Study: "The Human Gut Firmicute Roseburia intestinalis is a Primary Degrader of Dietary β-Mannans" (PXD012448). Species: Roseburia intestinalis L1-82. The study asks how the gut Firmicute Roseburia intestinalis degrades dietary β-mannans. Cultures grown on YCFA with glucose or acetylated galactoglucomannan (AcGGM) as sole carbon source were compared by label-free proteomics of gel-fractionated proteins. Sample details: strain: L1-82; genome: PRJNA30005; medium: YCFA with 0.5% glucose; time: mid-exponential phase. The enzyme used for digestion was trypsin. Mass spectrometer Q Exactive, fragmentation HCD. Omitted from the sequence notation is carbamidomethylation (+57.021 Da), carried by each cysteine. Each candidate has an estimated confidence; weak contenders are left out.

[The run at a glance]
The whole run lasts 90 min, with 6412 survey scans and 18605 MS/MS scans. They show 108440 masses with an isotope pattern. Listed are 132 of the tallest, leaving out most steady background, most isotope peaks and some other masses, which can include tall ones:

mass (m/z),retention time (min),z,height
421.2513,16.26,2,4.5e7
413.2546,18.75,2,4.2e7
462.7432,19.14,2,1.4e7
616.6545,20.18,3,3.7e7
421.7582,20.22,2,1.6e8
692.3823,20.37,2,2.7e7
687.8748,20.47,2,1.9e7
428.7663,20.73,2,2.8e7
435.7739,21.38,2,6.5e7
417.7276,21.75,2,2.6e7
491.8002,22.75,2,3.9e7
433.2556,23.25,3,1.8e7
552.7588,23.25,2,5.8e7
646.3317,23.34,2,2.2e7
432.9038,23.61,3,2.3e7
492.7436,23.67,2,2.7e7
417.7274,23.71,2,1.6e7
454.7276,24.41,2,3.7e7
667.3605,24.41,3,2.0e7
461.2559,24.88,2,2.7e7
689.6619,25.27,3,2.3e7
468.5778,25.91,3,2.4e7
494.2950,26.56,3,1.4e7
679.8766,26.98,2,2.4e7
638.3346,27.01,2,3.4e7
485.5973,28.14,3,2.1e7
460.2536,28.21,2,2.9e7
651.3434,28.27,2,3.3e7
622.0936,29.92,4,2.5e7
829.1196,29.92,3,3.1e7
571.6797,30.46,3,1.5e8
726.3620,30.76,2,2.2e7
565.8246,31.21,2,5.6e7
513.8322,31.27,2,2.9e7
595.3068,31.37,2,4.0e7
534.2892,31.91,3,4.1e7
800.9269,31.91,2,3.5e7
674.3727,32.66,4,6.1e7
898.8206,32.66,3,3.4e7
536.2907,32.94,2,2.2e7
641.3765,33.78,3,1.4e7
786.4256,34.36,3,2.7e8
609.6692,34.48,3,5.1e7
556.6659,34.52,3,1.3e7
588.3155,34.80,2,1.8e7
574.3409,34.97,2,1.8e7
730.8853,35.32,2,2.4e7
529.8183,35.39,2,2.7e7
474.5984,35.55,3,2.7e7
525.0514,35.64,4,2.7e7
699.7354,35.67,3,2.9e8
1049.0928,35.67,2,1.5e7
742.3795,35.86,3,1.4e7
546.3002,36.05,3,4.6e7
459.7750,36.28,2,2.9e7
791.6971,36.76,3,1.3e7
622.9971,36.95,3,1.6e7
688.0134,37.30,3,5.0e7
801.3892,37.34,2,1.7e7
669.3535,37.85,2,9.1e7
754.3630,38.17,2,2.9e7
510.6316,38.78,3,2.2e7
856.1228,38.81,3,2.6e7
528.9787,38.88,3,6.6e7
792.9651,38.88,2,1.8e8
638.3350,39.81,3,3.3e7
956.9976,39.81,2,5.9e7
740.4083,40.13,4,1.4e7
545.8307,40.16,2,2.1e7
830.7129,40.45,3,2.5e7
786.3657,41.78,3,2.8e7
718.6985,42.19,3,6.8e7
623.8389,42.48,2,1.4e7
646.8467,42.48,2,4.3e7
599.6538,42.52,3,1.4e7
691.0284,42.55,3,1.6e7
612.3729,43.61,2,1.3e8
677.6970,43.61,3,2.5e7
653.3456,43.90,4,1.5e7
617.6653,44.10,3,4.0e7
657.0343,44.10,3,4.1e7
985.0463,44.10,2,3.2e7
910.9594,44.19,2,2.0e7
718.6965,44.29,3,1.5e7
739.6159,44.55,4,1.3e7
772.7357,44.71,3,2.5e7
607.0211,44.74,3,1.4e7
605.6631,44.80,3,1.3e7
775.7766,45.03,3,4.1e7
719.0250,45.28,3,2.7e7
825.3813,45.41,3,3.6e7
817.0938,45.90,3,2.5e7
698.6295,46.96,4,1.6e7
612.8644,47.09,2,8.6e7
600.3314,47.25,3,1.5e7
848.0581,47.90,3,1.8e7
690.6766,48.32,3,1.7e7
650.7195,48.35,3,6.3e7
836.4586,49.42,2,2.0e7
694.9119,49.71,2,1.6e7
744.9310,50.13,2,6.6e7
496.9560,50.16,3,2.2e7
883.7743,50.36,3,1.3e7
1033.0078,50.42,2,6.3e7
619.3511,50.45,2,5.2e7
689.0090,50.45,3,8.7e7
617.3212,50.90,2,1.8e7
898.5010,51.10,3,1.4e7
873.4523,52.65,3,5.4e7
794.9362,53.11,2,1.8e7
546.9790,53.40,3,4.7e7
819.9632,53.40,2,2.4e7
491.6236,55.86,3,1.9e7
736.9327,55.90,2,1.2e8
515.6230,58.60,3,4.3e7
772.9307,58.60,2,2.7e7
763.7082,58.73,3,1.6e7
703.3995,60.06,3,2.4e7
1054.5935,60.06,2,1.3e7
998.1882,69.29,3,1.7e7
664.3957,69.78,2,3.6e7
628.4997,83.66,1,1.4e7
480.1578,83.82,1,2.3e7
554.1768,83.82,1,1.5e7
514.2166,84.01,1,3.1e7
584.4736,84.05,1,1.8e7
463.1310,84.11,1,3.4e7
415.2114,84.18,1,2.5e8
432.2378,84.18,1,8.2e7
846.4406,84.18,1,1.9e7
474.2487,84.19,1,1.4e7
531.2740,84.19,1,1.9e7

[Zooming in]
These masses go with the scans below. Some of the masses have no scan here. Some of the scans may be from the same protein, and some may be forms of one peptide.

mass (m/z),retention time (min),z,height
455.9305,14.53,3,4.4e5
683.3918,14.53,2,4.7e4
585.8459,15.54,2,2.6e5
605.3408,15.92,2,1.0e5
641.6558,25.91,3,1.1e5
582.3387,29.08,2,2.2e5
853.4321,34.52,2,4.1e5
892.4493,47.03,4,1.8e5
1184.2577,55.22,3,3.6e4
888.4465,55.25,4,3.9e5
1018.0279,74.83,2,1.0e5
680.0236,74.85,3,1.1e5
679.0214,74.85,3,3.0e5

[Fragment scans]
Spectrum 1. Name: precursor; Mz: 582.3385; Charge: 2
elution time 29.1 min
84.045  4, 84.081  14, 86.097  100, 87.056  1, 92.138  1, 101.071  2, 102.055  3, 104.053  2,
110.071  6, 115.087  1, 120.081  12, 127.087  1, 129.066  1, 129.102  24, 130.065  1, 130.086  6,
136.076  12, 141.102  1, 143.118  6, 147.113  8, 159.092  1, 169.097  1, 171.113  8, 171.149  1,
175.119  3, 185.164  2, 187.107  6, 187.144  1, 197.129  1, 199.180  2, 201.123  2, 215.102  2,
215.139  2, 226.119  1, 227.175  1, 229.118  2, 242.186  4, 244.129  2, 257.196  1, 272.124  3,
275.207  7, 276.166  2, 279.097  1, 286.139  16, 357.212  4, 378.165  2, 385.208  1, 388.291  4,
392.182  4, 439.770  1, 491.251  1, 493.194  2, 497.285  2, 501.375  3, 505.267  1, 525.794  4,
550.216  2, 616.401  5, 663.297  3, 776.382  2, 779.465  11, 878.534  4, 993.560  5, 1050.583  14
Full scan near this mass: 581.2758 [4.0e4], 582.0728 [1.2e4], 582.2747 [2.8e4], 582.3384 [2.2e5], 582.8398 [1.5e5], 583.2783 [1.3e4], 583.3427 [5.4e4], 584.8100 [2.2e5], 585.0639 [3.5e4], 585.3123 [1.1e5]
Labelled peaks: 84.081 is Imm-K-17 | 86.097 is Imm-L/I | 129.102 is y1-18 | 130.086 is y1-17 | 136.076 is Imm-Y | 143.118 is a2 | 147.113 is y1 | 171.113 is b2 | 187.107 is int. DV-28 | 199.180 is int. IL-28 | 201.123 is int. DI-28 | 215.102 is int. DV | 227.175 is int. IL | 229.118 is int. DI | 242.186 is int. LK | 257.196 is y2-18 | 272.124 is int. GDV | 275.207 is y2 | 279.097 is int. YD | 286.139 is b3 | 357.212 is a4 | 378.165 is int. DVY | 385.208 is b4 | 388.291 is y3 | 392.182 is int. YDI | 439.770 is y7(2+) | 491.251 is int. VYDI | 493.194 is int. DVYD | 497.285 is y8(2+) | 501.375 is y4 | 505.267 is int. YDIL | 525.794 is y9(2+) | 616.401 is y5 | 663.297 is b6 | 776.382 is b7 | 779.465 is y6 | 878.534 is y7 | 993.560 is y8 | 1050.583 is y9
Top candidate: IGDVYDILKK [very strong]
From: Tryptophan--tRNA ligase (trpS, C7GGG5)

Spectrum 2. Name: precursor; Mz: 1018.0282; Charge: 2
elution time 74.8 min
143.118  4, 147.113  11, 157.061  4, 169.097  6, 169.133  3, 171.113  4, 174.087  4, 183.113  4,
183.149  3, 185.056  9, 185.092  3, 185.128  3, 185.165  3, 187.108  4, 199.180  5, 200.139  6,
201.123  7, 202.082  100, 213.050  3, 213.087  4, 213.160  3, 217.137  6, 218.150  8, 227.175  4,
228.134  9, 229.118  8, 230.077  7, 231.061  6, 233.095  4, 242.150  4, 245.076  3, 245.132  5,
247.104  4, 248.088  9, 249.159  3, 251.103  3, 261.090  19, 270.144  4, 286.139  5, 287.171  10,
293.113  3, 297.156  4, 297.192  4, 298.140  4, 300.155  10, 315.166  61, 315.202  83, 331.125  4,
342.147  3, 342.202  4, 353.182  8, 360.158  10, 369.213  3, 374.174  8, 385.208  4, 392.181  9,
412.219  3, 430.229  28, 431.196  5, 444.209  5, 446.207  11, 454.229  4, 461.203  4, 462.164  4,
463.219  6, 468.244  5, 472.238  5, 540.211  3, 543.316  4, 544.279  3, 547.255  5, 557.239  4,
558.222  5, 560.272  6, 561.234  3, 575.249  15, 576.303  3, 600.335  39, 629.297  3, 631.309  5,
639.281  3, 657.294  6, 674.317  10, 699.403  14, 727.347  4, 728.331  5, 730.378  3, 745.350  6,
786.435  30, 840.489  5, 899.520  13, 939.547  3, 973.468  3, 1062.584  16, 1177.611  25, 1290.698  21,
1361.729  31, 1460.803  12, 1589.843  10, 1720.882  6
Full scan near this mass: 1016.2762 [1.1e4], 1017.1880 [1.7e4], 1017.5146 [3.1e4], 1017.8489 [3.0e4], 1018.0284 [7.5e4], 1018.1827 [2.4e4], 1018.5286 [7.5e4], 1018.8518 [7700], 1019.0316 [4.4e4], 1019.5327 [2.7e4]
Labelled peaks: 143.118 is int. VA-28 | 147.113 is y1 | 169.097 is int. PA | 171.113 is int. VA | 174.087 is a2 | 185.056 is b2-17 | 185.092 is int. DP-28 | 185.128 is int. AL | 187.108 is int. SV | 200.139 is y2-18 | 201.123 is y2-17 | 202.082 is b2 | 213.087 is int. DP | 217.137 is int. IM-28 | 218.150 is y2 | 228.134 is int. NI | 229.118 is int. EV | 233.095 is int. ME-28 | 245.132 is int. IM | 261.090 is int. ME | 286.139 is int. GID | 287.171 is a3 | 297.156 is b3-18 | 297.192 is y3-18 | 298.140 is b3-17 | 300.155 is int. EVA | 315.166 is b3 | 315.202 is y3 | 342.147 is int. MEV-18 | 360.158 is int. MEV | 374.174 is int. IME | 385.208 is int. VGID | 392.181 is int. LDY | 412.219 is y4-18 | 430.229 is y4 | 431.196 is int. MEVA | 446.207 is b4 | 463.219 is int. ALDY | 543.316 is y5 | 547.255 is a5 | 557.239 is b5-18 | 558.222 is b5-17 | 575.249 is b5 | 600.335 is y6 | 657.294 is b6-17 | 674.317 is b6 | 699.403 is y7 | 727.347 is b7-18 | 728.331 is b7-17 | 745.350 is b7 | 786.435 is y8 | 899.520 is y9 | 973.468 is b9 | 1062.584 is y10 | 1177.611 is y11 | 1290.698 is y12 | 1361.729 is y13 | 1460.803 is y14 | 1589.843 is y15 | 1720.882 is y16
Top candidate: SNIMEVALDYLSVGIDPAK [very strong]
From: Tryptophan--tRNA ligase (trpS, C7GGG5)

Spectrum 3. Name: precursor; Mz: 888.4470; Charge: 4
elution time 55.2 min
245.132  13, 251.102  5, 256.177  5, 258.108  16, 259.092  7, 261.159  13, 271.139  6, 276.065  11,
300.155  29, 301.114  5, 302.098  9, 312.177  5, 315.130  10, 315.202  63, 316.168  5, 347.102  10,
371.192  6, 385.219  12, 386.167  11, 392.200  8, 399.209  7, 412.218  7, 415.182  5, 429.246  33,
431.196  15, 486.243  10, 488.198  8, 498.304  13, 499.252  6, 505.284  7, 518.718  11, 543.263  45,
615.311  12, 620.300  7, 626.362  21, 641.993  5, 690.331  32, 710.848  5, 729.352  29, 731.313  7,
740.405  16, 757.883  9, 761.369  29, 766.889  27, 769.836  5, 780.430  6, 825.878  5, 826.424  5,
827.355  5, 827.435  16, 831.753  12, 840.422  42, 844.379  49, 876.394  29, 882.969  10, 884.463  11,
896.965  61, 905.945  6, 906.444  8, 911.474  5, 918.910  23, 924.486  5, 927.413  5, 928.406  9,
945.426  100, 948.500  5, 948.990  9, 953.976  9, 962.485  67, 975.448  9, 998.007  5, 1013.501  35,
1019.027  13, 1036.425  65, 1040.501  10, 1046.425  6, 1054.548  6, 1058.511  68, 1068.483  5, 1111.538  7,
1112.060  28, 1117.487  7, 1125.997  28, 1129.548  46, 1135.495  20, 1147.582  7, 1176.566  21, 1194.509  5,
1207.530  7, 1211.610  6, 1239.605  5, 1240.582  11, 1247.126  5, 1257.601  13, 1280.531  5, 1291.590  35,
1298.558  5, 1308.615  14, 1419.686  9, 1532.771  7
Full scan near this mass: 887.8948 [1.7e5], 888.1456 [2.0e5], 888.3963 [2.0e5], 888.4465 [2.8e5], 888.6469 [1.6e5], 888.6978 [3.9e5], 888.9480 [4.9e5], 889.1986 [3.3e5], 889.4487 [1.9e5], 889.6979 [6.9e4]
Labelled peaks: 245.132 is int. IM | 256.177 is b2 | 258.108 is int. ADA | 261.159 is int. IF | 271.139 is int. AQA | 300.155 is int. IAD | 301.114 is int. DNA | 315.130 is int. DAQ | 315.202 is y3 | 316.168 is int. MIA | 371.192 is int. ELQ | 385.219 is b3 | 386.167 is int. ADAQ | 392.200 is int. FIM | 412.218 is y4-17 | 429.246 is y4 | 431.196 is int. MIAD | 498.304 is b4 | 505.284 is int. IFIM | 615.311 is y6 | 620.300 is y12-18(2+) | 626.362 is b5 | 641.993 is b16(3+) | 729.352 is y7 | 740.405 is b6 | 757.883 is b13-18(2+) | 766.889 is b13(2+) | 827.355 is y8-17 | 827.435 is b7 | 831.753 is b22(3+) | 840.422 is b14(2+) | 844.379 is y8 | 884.463 is b8 | 896.965 is b15(2+) | 927.413 is y9-18 | 928.406 is y9-17 | 945.426 is y9 | 953.976 is b16-17(2+) | 962.485 is b16(2+) | 1013.501 is b9 | 1019.027 is b17(2+) | 1040.501 is y10-18 | 1054.548 is b18(2+) | 1058.511 is y10 | 1111.538 is y11-18 | 1112.060 is b19(2+) | 1129.548 is y11 | 1147.582 is b20(2+) | 1176.566 is b10 | 1211.610 is b21(2+) | 1239.605 is y12-18 | 1240.582 is y12-17 | 1247.126 is b22(2+) | 1257.601 is y12 | 1291.590 is b11 | 1419.686 is b12 | 1532.771 is b13
Top candidate: RVELQNSGEYDKIFIMIADAQALTDNADNPAK [very strong]
From: Tryptophan--tRNA ligase (trpS, C7GGG5)

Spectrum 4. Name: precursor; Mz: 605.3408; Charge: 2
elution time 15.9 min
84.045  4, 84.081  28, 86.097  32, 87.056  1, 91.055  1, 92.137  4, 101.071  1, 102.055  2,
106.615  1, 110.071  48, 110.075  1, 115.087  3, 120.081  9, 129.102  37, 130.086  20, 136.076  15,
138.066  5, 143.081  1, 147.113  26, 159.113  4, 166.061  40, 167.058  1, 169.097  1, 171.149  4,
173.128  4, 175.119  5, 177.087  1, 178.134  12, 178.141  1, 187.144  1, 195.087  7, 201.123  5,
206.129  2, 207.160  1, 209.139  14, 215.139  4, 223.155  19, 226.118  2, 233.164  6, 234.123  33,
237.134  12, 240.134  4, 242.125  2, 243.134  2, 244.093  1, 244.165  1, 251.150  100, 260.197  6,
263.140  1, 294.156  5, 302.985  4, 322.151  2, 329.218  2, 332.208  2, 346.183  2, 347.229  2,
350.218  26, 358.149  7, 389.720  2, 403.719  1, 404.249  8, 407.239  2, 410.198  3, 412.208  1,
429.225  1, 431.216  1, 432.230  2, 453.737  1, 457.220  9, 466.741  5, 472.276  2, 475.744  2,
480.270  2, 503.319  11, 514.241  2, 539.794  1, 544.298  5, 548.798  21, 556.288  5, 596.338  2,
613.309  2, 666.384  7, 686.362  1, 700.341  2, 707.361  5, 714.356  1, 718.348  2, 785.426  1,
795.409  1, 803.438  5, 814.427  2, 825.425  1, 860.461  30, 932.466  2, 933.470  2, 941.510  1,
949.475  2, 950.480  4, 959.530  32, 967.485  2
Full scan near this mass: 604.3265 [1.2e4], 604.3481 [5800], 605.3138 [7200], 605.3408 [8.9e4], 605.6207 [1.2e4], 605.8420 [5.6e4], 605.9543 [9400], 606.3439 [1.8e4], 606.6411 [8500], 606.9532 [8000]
Labelled peaks: 84.081 is Imm-K-17 | 86.097 is Imm-L/I | 110.071 is Imm-H | 129.102 is y1-18 | 130.086 is y1-17 | 136.076 is Imm-Y | 147.113 is y1 | 173.128 is int. SL-28 | 195.087 is int. GH | 201.123 is int. SL | 209.139 is int. HV-28 | 223.155 is a2 | 237.134 is int. HV | 251.150 is b2 | 260.197 is y2 | 263.140 is int. YV | 294.156 is int. HVG | 329.218 is y3-18 | 332.208 is b3-18 | 347.229 is y3 | 350.218 is b3 | 358.149 is int. GHY | 403.719 is b7(2+) | 404.249 is y4 | 407.239 is b4 | 431.216 is int. HVGH | 432.230 is b8(2+) | 457.220 is int. VGHY | 466.741 is b9-18(2+) | 475.744 is b9(2+) | 480.270 is y9(2+) | 503.319 is y5 | 539.794 is y10-18(2+) | 544.298 is b5 | 548.798 is y10(2+) | 596.338 is precursor-18(2+) | 666.384 is y6 | 707.361 is b6 | 785.426 is y7-18 | 803.438 is y7 | 860.461 is y8 | 932.466 is b9-18 | 933.470 is b9-18 iso1 | 950.480 is b9 | 959.530 is y9
Top candidate: LHVGHYVGSLK [very strong]
From: Tryptophan--tRNA ligase (trpS, C7GGG5)

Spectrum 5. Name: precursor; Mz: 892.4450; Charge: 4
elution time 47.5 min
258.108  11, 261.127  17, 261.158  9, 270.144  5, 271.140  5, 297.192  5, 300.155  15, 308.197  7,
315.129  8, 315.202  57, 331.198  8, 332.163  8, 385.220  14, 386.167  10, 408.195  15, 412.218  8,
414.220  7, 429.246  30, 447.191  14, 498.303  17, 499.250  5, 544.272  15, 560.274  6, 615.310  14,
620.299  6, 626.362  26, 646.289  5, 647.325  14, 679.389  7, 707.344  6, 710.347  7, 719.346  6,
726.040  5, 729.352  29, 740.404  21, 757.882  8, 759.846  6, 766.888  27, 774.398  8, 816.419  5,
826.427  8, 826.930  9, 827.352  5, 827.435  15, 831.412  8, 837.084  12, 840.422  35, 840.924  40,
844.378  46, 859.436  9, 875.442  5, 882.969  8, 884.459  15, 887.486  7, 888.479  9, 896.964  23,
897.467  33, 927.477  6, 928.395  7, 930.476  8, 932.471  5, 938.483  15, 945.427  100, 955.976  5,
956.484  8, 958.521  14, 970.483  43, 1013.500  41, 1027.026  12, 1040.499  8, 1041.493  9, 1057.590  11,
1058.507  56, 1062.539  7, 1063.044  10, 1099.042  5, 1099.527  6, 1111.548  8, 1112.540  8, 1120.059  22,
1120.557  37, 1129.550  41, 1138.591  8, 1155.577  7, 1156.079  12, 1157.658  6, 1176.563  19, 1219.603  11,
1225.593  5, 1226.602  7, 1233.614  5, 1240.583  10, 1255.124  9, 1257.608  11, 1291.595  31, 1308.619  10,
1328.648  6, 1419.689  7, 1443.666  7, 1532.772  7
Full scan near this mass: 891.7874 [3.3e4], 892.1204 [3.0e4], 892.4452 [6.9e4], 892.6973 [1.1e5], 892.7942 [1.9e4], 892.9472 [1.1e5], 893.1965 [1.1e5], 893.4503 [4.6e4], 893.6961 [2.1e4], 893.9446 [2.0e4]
Relative to scan 3, the neutral mass is about 15.99 Da heavier. Shared peaks include that scan's y4, y6, y7, y8, y9, y10, y11 and y12. Shifted by that mass, divided by the ion's charge: scan 3's b16(2+) to 970.483, b16(3+) to 647.325, b17(2+) to 1027.026, b18(2+) to 1062.539, b19(2+) to 1120.059.
Labelled peaks: 258.108 is int. ADA | 261.127 is int. IM[+15.9949] | 261.158 is int. IF | 271.140 is int. AQA | 297.192 is y3-18 | 300.155 is int. IAD | 315.129 is int. DAQ | 315.202 is y3 | 332.163 is int. M[+15.9949]IA | 385.220 is b3 | 386.167 is int. ADAQ | 408.195 is int. FIM[+15.9949] | 412.218 is y4-17 | 414.220 is b7(2+) | 429.246 is y4 | 447.191 is int. M[+15.9949]IAD | 498.303 is b4 | 544.272 is y5 | 615.310 is y6 | 620.299 is y12-18(2+) | 626.362 is b5 | 647.325 is b16(3+) | 710.347 is b12(2+) | 729.352 is y7 | 740.404 is b6 | 757.882 is b13-18(2+) | 766.888 is b13(2+) | 827.352 is y8-17 | 827.435 is b7 | 831.412 is b14-18(2+) | 837.084 is b22(3+) | 840.422 is b14(2+) | 840.924 is b14(2+) iso1 | 844.378 is y8 | 884.459 is b8 | 896.964 is b15(2+) | 897.467 is b15(2+) iso1 | 928.395 is y9-17 | 945.427 is y9 | 970.483 is b16(2+) | 1013.500 is b9 | 1027.026 is b17(2+) | 1040.499 is y10-18 | 1041.493 is y10-17 | 1058.507 is y10 | 1062.539 is b18(2+) | 1063.044 is b18(2+) iso1 | 1111.548 is y11-18 | 1120.059 is b19(2+) | 1120.557 is b19(2+) iso1 | 1129.550 is y11 | 1138.591 is y21(2+) | 1155.577 is b20(2+) | 1156.079 is b20(2+) iso1 | 1176.563 is b10 | 1219.603 is b21(2+) | 1240.583 is y12-17 | 1255.124 is b22(2+) | 1257.608 is y12 | 1291.595 is b11 | 1328.648 is y13 | 1419.689 is b12 | 1443.666 is y14 | 1532.772 is b13
Top candidate: RVELQNSGEYDKIFIM[+15.9949]IADAQALTDNADNPAK [very strong]
From: Tryptophan--tRNA ligase (trpS, C7GGG5)

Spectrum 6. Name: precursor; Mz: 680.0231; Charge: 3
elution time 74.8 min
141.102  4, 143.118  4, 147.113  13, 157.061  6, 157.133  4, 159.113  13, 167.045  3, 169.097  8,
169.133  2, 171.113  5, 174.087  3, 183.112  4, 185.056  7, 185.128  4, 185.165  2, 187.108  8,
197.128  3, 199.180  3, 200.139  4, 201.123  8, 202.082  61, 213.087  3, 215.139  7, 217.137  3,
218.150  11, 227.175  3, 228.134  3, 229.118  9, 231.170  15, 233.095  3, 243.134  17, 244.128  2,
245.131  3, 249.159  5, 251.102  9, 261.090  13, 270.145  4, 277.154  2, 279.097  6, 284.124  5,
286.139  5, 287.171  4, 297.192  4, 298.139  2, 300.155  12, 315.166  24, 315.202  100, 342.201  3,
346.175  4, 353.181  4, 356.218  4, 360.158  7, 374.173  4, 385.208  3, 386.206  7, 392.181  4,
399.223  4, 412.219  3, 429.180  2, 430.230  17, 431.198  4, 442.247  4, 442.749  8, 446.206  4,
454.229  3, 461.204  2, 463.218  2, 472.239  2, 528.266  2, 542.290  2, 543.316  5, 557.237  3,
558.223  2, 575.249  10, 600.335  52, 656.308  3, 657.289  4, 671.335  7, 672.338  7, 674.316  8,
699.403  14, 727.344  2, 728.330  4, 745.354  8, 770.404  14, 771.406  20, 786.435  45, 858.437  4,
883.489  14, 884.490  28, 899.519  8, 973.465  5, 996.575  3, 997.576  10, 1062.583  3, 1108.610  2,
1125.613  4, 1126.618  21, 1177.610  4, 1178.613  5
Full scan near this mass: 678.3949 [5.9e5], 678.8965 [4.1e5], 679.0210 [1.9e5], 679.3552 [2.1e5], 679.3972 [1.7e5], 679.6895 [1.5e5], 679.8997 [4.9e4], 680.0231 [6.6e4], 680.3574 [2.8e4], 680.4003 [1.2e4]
Labelled peaks: 141.102 is int. PA-28 | 143.118 is int. VA-28 | 147.113 is y1 | 157.133 is int. AL-28 | 159.113 is int. SV-28 | 169.097 is int. PA | 171.113 is int. VA | 174.087 is a2 | 185.056 is b2-17 | 185.128 is int. AL | 187.108 is int. SV | 200.139 is y2-18 | 201.123 is y2-17 | 202.082 is b2 | 213.087 is int. DP | 217.137 is int. IM-28 | 218.150 is y2 | 228.134 is int. NI | 229.118 is int. EV | 233.095 is int. ME-28 | 244.128 is int. SVG | 245.131 is int. IM | 249.159 is int. YL-28 | 251.102 is int. DY-28 | 261.090 is int. ME | 277.154 is int. YL | 279.097 is int. DY | 284.124 is int. DPA | 286.139 is int. GID | 287.171 is a3 | 297.192 is y3-18 | 298.139 is b3-17 | 300.155 is int. EVA | 315.166 is b3 | 315.202 is y3 | 360.158 is int. MEV | 374.173 is int. IME | 385.208 is y8-17(2+) | 392.181 is int. LDY | 399.223 is int. VALD | 412.219 is y4-18 | 429.180 is b4-17 | 430.230 is y4 | 431.198 is int. MEVA | 446.206 is b4 | 463.218 is int. ALDY | 543.316 is y5 | 557.237 is b5-18 | 558.223 is b5-17 | 575.249 is b5 | 600.335 is y6 | 656.308 is b6-18 | 657.289 is b6-17 | 674.316 is b6 | 699.403 is y7 | 727.344 is b7-18 | 728.330 is b7-17 | 745.354 is b7 | 786.435 is y8 | 858.437 is b8 | 899.519 is y9 | 973.465 is b9 | 1062.583 is y10 | 1177.610 is y11 | 1178.613 is y11 iso1
Top candidate: SNIMEVALDYLSVGIDPAK via the M+3 peak [very strong]
From: Tryptophan--tRNA ligase (trpS, C7GGG5)

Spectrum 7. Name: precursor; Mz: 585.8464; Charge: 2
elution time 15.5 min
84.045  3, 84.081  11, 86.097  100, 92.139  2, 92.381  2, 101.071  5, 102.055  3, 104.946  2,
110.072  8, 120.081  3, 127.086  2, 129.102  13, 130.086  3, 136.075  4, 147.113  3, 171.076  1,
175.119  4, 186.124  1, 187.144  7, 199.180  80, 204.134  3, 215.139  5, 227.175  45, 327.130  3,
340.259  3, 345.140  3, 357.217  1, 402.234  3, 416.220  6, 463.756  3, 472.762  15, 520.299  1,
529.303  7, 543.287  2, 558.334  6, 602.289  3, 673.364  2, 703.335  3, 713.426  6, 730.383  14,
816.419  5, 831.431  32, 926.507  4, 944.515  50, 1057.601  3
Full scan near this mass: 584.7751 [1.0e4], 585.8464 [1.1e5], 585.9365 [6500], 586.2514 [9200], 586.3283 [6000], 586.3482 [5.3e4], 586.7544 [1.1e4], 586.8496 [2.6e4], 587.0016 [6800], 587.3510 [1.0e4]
Labelled peaks: 84.081 is Imm-K-17 | 86.097 is Imm-L/I | 129.102 is y1-18 | 130.086 is y1-17 | 147.113 is y1 | 186.124 is y2-18 | 187.144 is int. LT-28 | 199.180 is a2 | 204.134 is y2 | 215.139 is int. LT | 227.175 is b2 | 340.259 is b3 | 402.234 is y4 | 416.220 is y8(2+) | 463.756 is y9-18(2+) | 472.762 is y9(2+) | 520.299 is y10-18(2+) | 529.303 is y10(2+) | 558.334 is y5 | 673.364 is y6 | 730.383 is y7 | 831.431 is y8 | 926.507 is y9-18 | 944.515 is y9 | 1057.601 is y10
Top candidate: IILTGDRPTGK [very strong]
From: Tryptophan--tRNA ligase (trpS, C7GGG5)

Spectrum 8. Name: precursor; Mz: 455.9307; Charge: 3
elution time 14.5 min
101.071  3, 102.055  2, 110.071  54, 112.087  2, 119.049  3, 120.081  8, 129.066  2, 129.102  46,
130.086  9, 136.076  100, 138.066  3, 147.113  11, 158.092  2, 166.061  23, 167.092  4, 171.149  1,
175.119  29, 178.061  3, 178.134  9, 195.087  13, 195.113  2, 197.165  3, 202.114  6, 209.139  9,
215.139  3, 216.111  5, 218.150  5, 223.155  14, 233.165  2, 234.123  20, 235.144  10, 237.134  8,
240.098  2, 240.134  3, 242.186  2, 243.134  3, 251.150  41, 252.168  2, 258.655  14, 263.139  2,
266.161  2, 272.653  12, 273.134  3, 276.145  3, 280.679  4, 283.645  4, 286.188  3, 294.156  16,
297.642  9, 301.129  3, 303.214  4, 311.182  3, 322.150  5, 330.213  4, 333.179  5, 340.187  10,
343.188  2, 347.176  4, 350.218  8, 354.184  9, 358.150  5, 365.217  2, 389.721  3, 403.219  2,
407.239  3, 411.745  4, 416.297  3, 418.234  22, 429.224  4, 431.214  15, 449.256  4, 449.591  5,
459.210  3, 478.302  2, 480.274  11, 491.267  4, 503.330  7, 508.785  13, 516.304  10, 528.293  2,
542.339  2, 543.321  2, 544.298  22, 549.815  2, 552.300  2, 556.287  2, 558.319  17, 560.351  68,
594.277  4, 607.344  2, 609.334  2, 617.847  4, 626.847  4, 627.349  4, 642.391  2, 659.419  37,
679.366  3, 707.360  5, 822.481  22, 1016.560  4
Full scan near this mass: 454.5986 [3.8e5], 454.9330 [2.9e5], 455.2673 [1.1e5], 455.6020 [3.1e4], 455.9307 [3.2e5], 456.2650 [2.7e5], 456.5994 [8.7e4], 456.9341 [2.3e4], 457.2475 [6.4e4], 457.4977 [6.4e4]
Against scan 4, this peptide measures about 156.10 Da heavier. Shared peaks include that scan's b2, b3, b4, b5 and b6. Moved by the same mass: that scan's y1 to 303.214 (y2 here), y2 to 416.297 (y3 here), y3 to 503.330 (y4 here), y4 to 560.351 (y5 here), y5 to 659.419 (y6 here).
Labelled peaks: 110.071 is Imm-H | 112.087 is Imm-R-17 | 136.076 is Imm-Y | 158.092 is y1-17 | 167.092 is int. GH-28 | 175.119 is y1 | 195.087 is int. GH | 209.139 is int. HV-28 | 223.155 is a2 | 235.144 is int. YV-28 | 237.134 is int. HV | 251.150 is b2 | 252.168 is y4(2+) | 263.139 is int. YV | 272.653 is b5(2+) | 273.134 is int. HY-28 | 280.679 is y5(2+) | 286.188 is y2-17 | 294.156 is int. HVG | 301.129 is int. HY | 303.214 is y2 | 330.213 is y6(2+) | 350.218 is b3 | 354.184 is b6(2+) | 358.150 is int. GHY | 407.239 is b4 | 411.745 is y7(2+) | 416.297 is y3 | 418.234 is y11(3+) | 431.214 is int. HVGH | 480.274 is y8(2+) | 503.330 is y4 | 508.785 is y9(2+) | 516.304 is a5 | 542.339 is y5-18 | 543.321 is y5-17 | 544.298 is b5 | 558.319 is y10(2+) | 560.351 is y5 | 617.847 is y11-18(2+) | 626.847 is y11(2+) | 642.391 is y6-17 | 659.419 is y6 | 679.366 is a6 | 707.360 is b6 | 822.481 is y7 | 1016.560 is y9
Top candidate: LHVGHYVGSLKR [very strong]
From: Tryptophan--tRNA ligase (trpS, C7GGG5)
Further peaks fit a co-eluting peptide: KLEQQKELFAK, charge 3, m/z 454.60; its peaks: 147.113 is y1 | 218.150 is y2 | 242.186 is b2 | 365.217 is y3 | 478.302 is y4 | 607.344 is y5 | 627.349 is b5

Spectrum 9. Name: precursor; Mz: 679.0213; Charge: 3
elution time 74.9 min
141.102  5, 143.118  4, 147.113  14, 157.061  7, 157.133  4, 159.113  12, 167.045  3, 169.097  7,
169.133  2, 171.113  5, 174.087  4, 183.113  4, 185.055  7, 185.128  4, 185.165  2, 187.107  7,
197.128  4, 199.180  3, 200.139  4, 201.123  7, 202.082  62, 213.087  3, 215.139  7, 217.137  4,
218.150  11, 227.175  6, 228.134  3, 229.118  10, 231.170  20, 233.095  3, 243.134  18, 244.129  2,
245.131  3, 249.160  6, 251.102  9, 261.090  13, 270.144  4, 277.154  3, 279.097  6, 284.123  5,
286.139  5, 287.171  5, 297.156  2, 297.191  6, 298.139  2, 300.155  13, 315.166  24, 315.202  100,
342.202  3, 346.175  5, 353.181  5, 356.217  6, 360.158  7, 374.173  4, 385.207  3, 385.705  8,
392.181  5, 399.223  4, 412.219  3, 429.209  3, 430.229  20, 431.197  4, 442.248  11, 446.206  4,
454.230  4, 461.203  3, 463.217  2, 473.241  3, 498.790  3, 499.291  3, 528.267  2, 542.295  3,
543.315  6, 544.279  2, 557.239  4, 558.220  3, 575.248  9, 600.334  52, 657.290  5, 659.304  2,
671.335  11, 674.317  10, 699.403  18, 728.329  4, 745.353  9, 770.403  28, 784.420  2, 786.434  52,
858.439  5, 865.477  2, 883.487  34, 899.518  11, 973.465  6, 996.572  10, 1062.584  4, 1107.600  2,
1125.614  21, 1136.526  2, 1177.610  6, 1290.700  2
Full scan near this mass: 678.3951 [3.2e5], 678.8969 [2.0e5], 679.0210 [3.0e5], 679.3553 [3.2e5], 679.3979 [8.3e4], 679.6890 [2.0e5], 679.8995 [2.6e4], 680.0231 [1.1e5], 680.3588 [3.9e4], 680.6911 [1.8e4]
Same neutral mass as scan 2, in a different charge state and at about the same time. The peaks in common include that scan's y5, y6, y7, y8, y9, y10, y11 and y12.
Labelled peaks: 141.102 is int. PA-28 | 143.118 is int. VA-28 | 147.113 is y1 | 157.133 is int. AL-28 | 159.113 is int. SV-28 | 169.097 is int. PA | 171.113 is int. VA | 174.087 is a2 | 185.055 is b2-17 | 185.128 is int. AL | 187.107 is int. SV | 200.139 is y2-18 | 201.123 is y2-17 | 202.082 is b2 | 213.087 is int. DP | 217.137 is int. IM-28 | 218.150 is y2 | 228.134 is int. NI | 229.118 is int. EV | 233.095 is int. ME-28 | 244.129 is int. SVG | 245.131 is int. IM | 249.160 is int. YL-28 | 251.102 is int. DY-28 | 261.090 is int. ME | 277.154 is int. YL | 279.097 is int. DY | 284.123 is int. DPA | 286.139 is int. GID | 287.171 is a3 | 297.156 is b3-18 | 297.191 is y3-18 | 298.139 is b3-17 | 300.155 is int. EVA | 315.166 is b3 | 315.202 is y3 | 360.158 is int. MEV | 374.173 is int. IME | 385.207 is y8-17(2+) | 392.181 is int. LDY | 399.223 is int. VALD | 412.219 is y4-18 | 430.229 is y4 | 431.197 is int. MEVA | 446.206 is b4 | 463.217 is int. ALDY | 473.241 is int. IMEV | 543.315 is y5 | 557.239 is b5-18 | 558.220 is b5-17 | 575.248 is b5 | 600.334 is y6 | 657.290 is b6-17 | 674.317 is b6 | 699.403 is y7 | 728.329 is b7-17 | 745.353 is b7 | 786.434 is y8 | 858.439 is b8 | 899.518 is y9 | 973.465 is b9 | 1062.584 is y10 | 1136.526 is b10 | 1177.610 is y11 | 1290.700 is y12
Top candidate: SNIMEVALDYLSVGIDPAK [very strong]
From: Tryptophan--tRNA ligase (trpS, C7GGG5)
Further peaks fit a co-eluting peptide: KGDGALEVLLELV, charge 2, m/z 678.39; its peaks: 231.170 is y2 | 429.209 is b5 | 542.295 is b6 | 671.335 is b7 | 770.403 is b8 | 883.487 is b9 | 996.572 is b10 | 1125.614 is b11

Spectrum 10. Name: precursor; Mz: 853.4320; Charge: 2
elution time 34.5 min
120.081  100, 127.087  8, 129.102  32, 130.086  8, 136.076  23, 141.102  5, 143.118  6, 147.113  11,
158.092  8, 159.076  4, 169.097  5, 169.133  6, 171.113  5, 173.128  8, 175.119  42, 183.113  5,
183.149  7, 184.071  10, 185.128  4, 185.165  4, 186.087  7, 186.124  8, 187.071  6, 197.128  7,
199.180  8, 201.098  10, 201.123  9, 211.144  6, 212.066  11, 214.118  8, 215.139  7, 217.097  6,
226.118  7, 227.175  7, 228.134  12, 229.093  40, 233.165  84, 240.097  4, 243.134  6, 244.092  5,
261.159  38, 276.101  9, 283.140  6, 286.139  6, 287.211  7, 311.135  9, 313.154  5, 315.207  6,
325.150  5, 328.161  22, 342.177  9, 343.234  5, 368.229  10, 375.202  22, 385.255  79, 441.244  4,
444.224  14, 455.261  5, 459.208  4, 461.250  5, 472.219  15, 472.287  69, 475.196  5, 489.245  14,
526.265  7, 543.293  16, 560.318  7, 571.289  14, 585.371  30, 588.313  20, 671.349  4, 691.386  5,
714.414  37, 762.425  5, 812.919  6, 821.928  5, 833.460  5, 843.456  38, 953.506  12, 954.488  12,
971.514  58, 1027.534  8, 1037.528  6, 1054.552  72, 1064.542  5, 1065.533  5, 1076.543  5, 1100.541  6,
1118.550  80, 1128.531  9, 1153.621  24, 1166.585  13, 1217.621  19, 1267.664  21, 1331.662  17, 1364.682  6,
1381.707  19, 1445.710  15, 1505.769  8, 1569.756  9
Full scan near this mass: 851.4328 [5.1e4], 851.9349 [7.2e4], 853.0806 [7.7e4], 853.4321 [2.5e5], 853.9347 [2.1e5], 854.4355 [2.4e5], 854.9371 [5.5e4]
Labelled peaks: 120.081 is Imm-F | 158.092 is y1-17 | 173.128 is int. LS-28 | 175.119 is y1 | 183.113 is int. LS-18 | 183.149 is int. PI-28 | 186.124 is int. NV-28 | 201.098 is int. NN-28 | 201.123 is int. LS | 211.144 is int. PI | 214.118 is int. NV | 215.139 is int. EL-28 | 228.134 is int. LN | 229.093 is int. NN | 233.165 is a2 | 243.134 is int. EL | 261.159 is b2 | 276.101 is int. M[+15.9949]Q | 328.161 is int. NNV | 342.177 is int. LNN | 368.229 is y3-17 | 375.202 is b3 | 385.255 is y3 | 441.244 is int. LNNV | 455.261 is y4-17 | 459.208 is int. EELS | 461.250 is a4 | 472.219 is b4-17 | 472.287 is y4 | 475.196 is int. NNVM[+15.9949] | 489.245 is b4 | 560.318 is a5 | 571.289 is b5-17 | 585.371 is y5 | 588.313 is b5 | 671.349 is b6-64 | 714.414 is y6 | 843.456 is y7 | 953.506 is y8-18 | 954.488 is y8-17 | 971.514 is y8 | 1054.552 is y9-64 | 1100.541 is y9-18 | 1118.550 is y9 | 1153.621 is y10-64 | 1217.621 is y10 | 1267.664 is y11-64 | 1331.662 is y11 | 1381.707 is y12-64 | 1445.710 is y12
Top candidate: FLNNVM[+15.9949]QEELSPIR [very strong]
From: Tryptophan--tRNA ligase (trpS, C7GGG5)

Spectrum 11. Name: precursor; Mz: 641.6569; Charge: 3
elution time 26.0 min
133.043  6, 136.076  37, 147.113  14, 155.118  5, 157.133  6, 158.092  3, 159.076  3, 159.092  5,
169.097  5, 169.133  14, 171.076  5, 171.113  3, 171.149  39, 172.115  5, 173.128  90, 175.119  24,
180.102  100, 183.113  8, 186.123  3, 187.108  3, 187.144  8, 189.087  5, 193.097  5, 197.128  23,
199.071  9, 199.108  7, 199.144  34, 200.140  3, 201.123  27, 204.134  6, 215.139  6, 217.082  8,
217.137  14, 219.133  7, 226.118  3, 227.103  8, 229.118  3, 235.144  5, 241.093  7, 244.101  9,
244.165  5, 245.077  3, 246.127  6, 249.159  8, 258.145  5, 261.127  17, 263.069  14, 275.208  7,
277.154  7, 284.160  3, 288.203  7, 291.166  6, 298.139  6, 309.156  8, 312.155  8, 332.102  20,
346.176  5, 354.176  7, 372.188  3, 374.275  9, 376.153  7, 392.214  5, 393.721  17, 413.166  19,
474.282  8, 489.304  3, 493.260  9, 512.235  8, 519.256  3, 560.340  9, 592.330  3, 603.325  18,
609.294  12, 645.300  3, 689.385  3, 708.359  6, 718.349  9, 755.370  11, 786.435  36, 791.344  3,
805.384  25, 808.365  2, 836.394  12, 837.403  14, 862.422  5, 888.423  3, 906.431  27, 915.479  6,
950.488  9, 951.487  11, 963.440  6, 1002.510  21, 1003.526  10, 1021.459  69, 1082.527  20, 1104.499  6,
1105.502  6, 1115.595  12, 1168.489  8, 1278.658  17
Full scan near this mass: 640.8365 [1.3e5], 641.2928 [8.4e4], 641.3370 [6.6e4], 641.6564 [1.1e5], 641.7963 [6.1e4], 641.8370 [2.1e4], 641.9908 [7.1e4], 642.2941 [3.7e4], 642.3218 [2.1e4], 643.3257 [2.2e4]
Labelled peaks: 133.043 is Imm-C(cam) | 136.076 is Imm-Y | 147.113 is y1 | 173.128 is a2 | 183.113 is b2-18 | 201.123 is b2 | 258.145 is b3 | 275.208 is y2 | 298.139 is int. PEA | 332.102 is int. GNC | 354.176 is b4-18 | 372.188 is b4 | 374.275 is y3 | 393.721 is y7(2+) | 413.166 is int. PEAD | 489.304 is y4 | 512.235 is int. PEADV | 560.340 is y5 | 645.300 is b6 | 689.385 is y6 | 786.435 is y7 | 791.344 is b7-17 | 808.365 is b7 | 915.479 is y8 | 1002.510 is y9 | 1115.595 is y10 | 1278.658 is y11
Top candidate: SLGNCIYLSEPEADVKK [very strong]
From: Tryptophan--tRNA ligase (trpS, C7GGG5)
Further peaks fit a co-eluting peptide: LM[+15.9949]DTSDEWIR, charge 2, m/z 641.29; its peaks: 175.119 is y1 | 261.127 is b2 | 288.203 is y2 | 376.153 is b3 | 474.282 is y3 | 603.325 is y4 | 718.349 is y5 | 805.384 is y6 | 906.431 is y7 | 1021.459 is y8 | 1168.489 is y9

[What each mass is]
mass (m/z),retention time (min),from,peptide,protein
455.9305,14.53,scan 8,LHVGHYVGSLKR,trpS
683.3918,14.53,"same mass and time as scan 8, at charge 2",LHVGHYVGSLKR,trpS
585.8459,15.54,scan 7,IILTGDRPTGK,trpS
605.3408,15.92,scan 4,LHVGHYVGSLK,trpS
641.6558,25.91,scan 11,SLGNCIYLSEPEADVKK,trpS
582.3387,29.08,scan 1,IGDVYDILKK,trpS
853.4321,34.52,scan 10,FLNNVM[+15.9949]QEELSPIR,trpS
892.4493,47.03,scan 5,RVELQNSGEYDKIFIM[+15.9949]IADAQALTDNADNPAK,trpS
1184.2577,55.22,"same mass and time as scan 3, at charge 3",RVELQNSGEYDKIFIMIADAQALTDNADNPAK,trpS
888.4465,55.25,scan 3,RVELQNSGEYDKIFIMIADAQALTDNADNPAK,trpS
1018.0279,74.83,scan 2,SNIMEVALDYLSVGIDPAK,trpS
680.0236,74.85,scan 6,SNIMEVALDYLSVGIDPAK via the M+3 peak,trpS
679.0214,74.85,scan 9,SNIMEVALDYLSVGIDPAK,trpS

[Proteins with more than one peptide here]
- Scans 1, 2, 3, 4, 5, 6, 7, 8, 9, 10 and 11: 8 peptides of Tryptophan--tRNA ligase (trpS, C7GGG5). These scans cover residues 12-66, 69-87, 213-229, 297-310 and 320-329 of its 368 residues.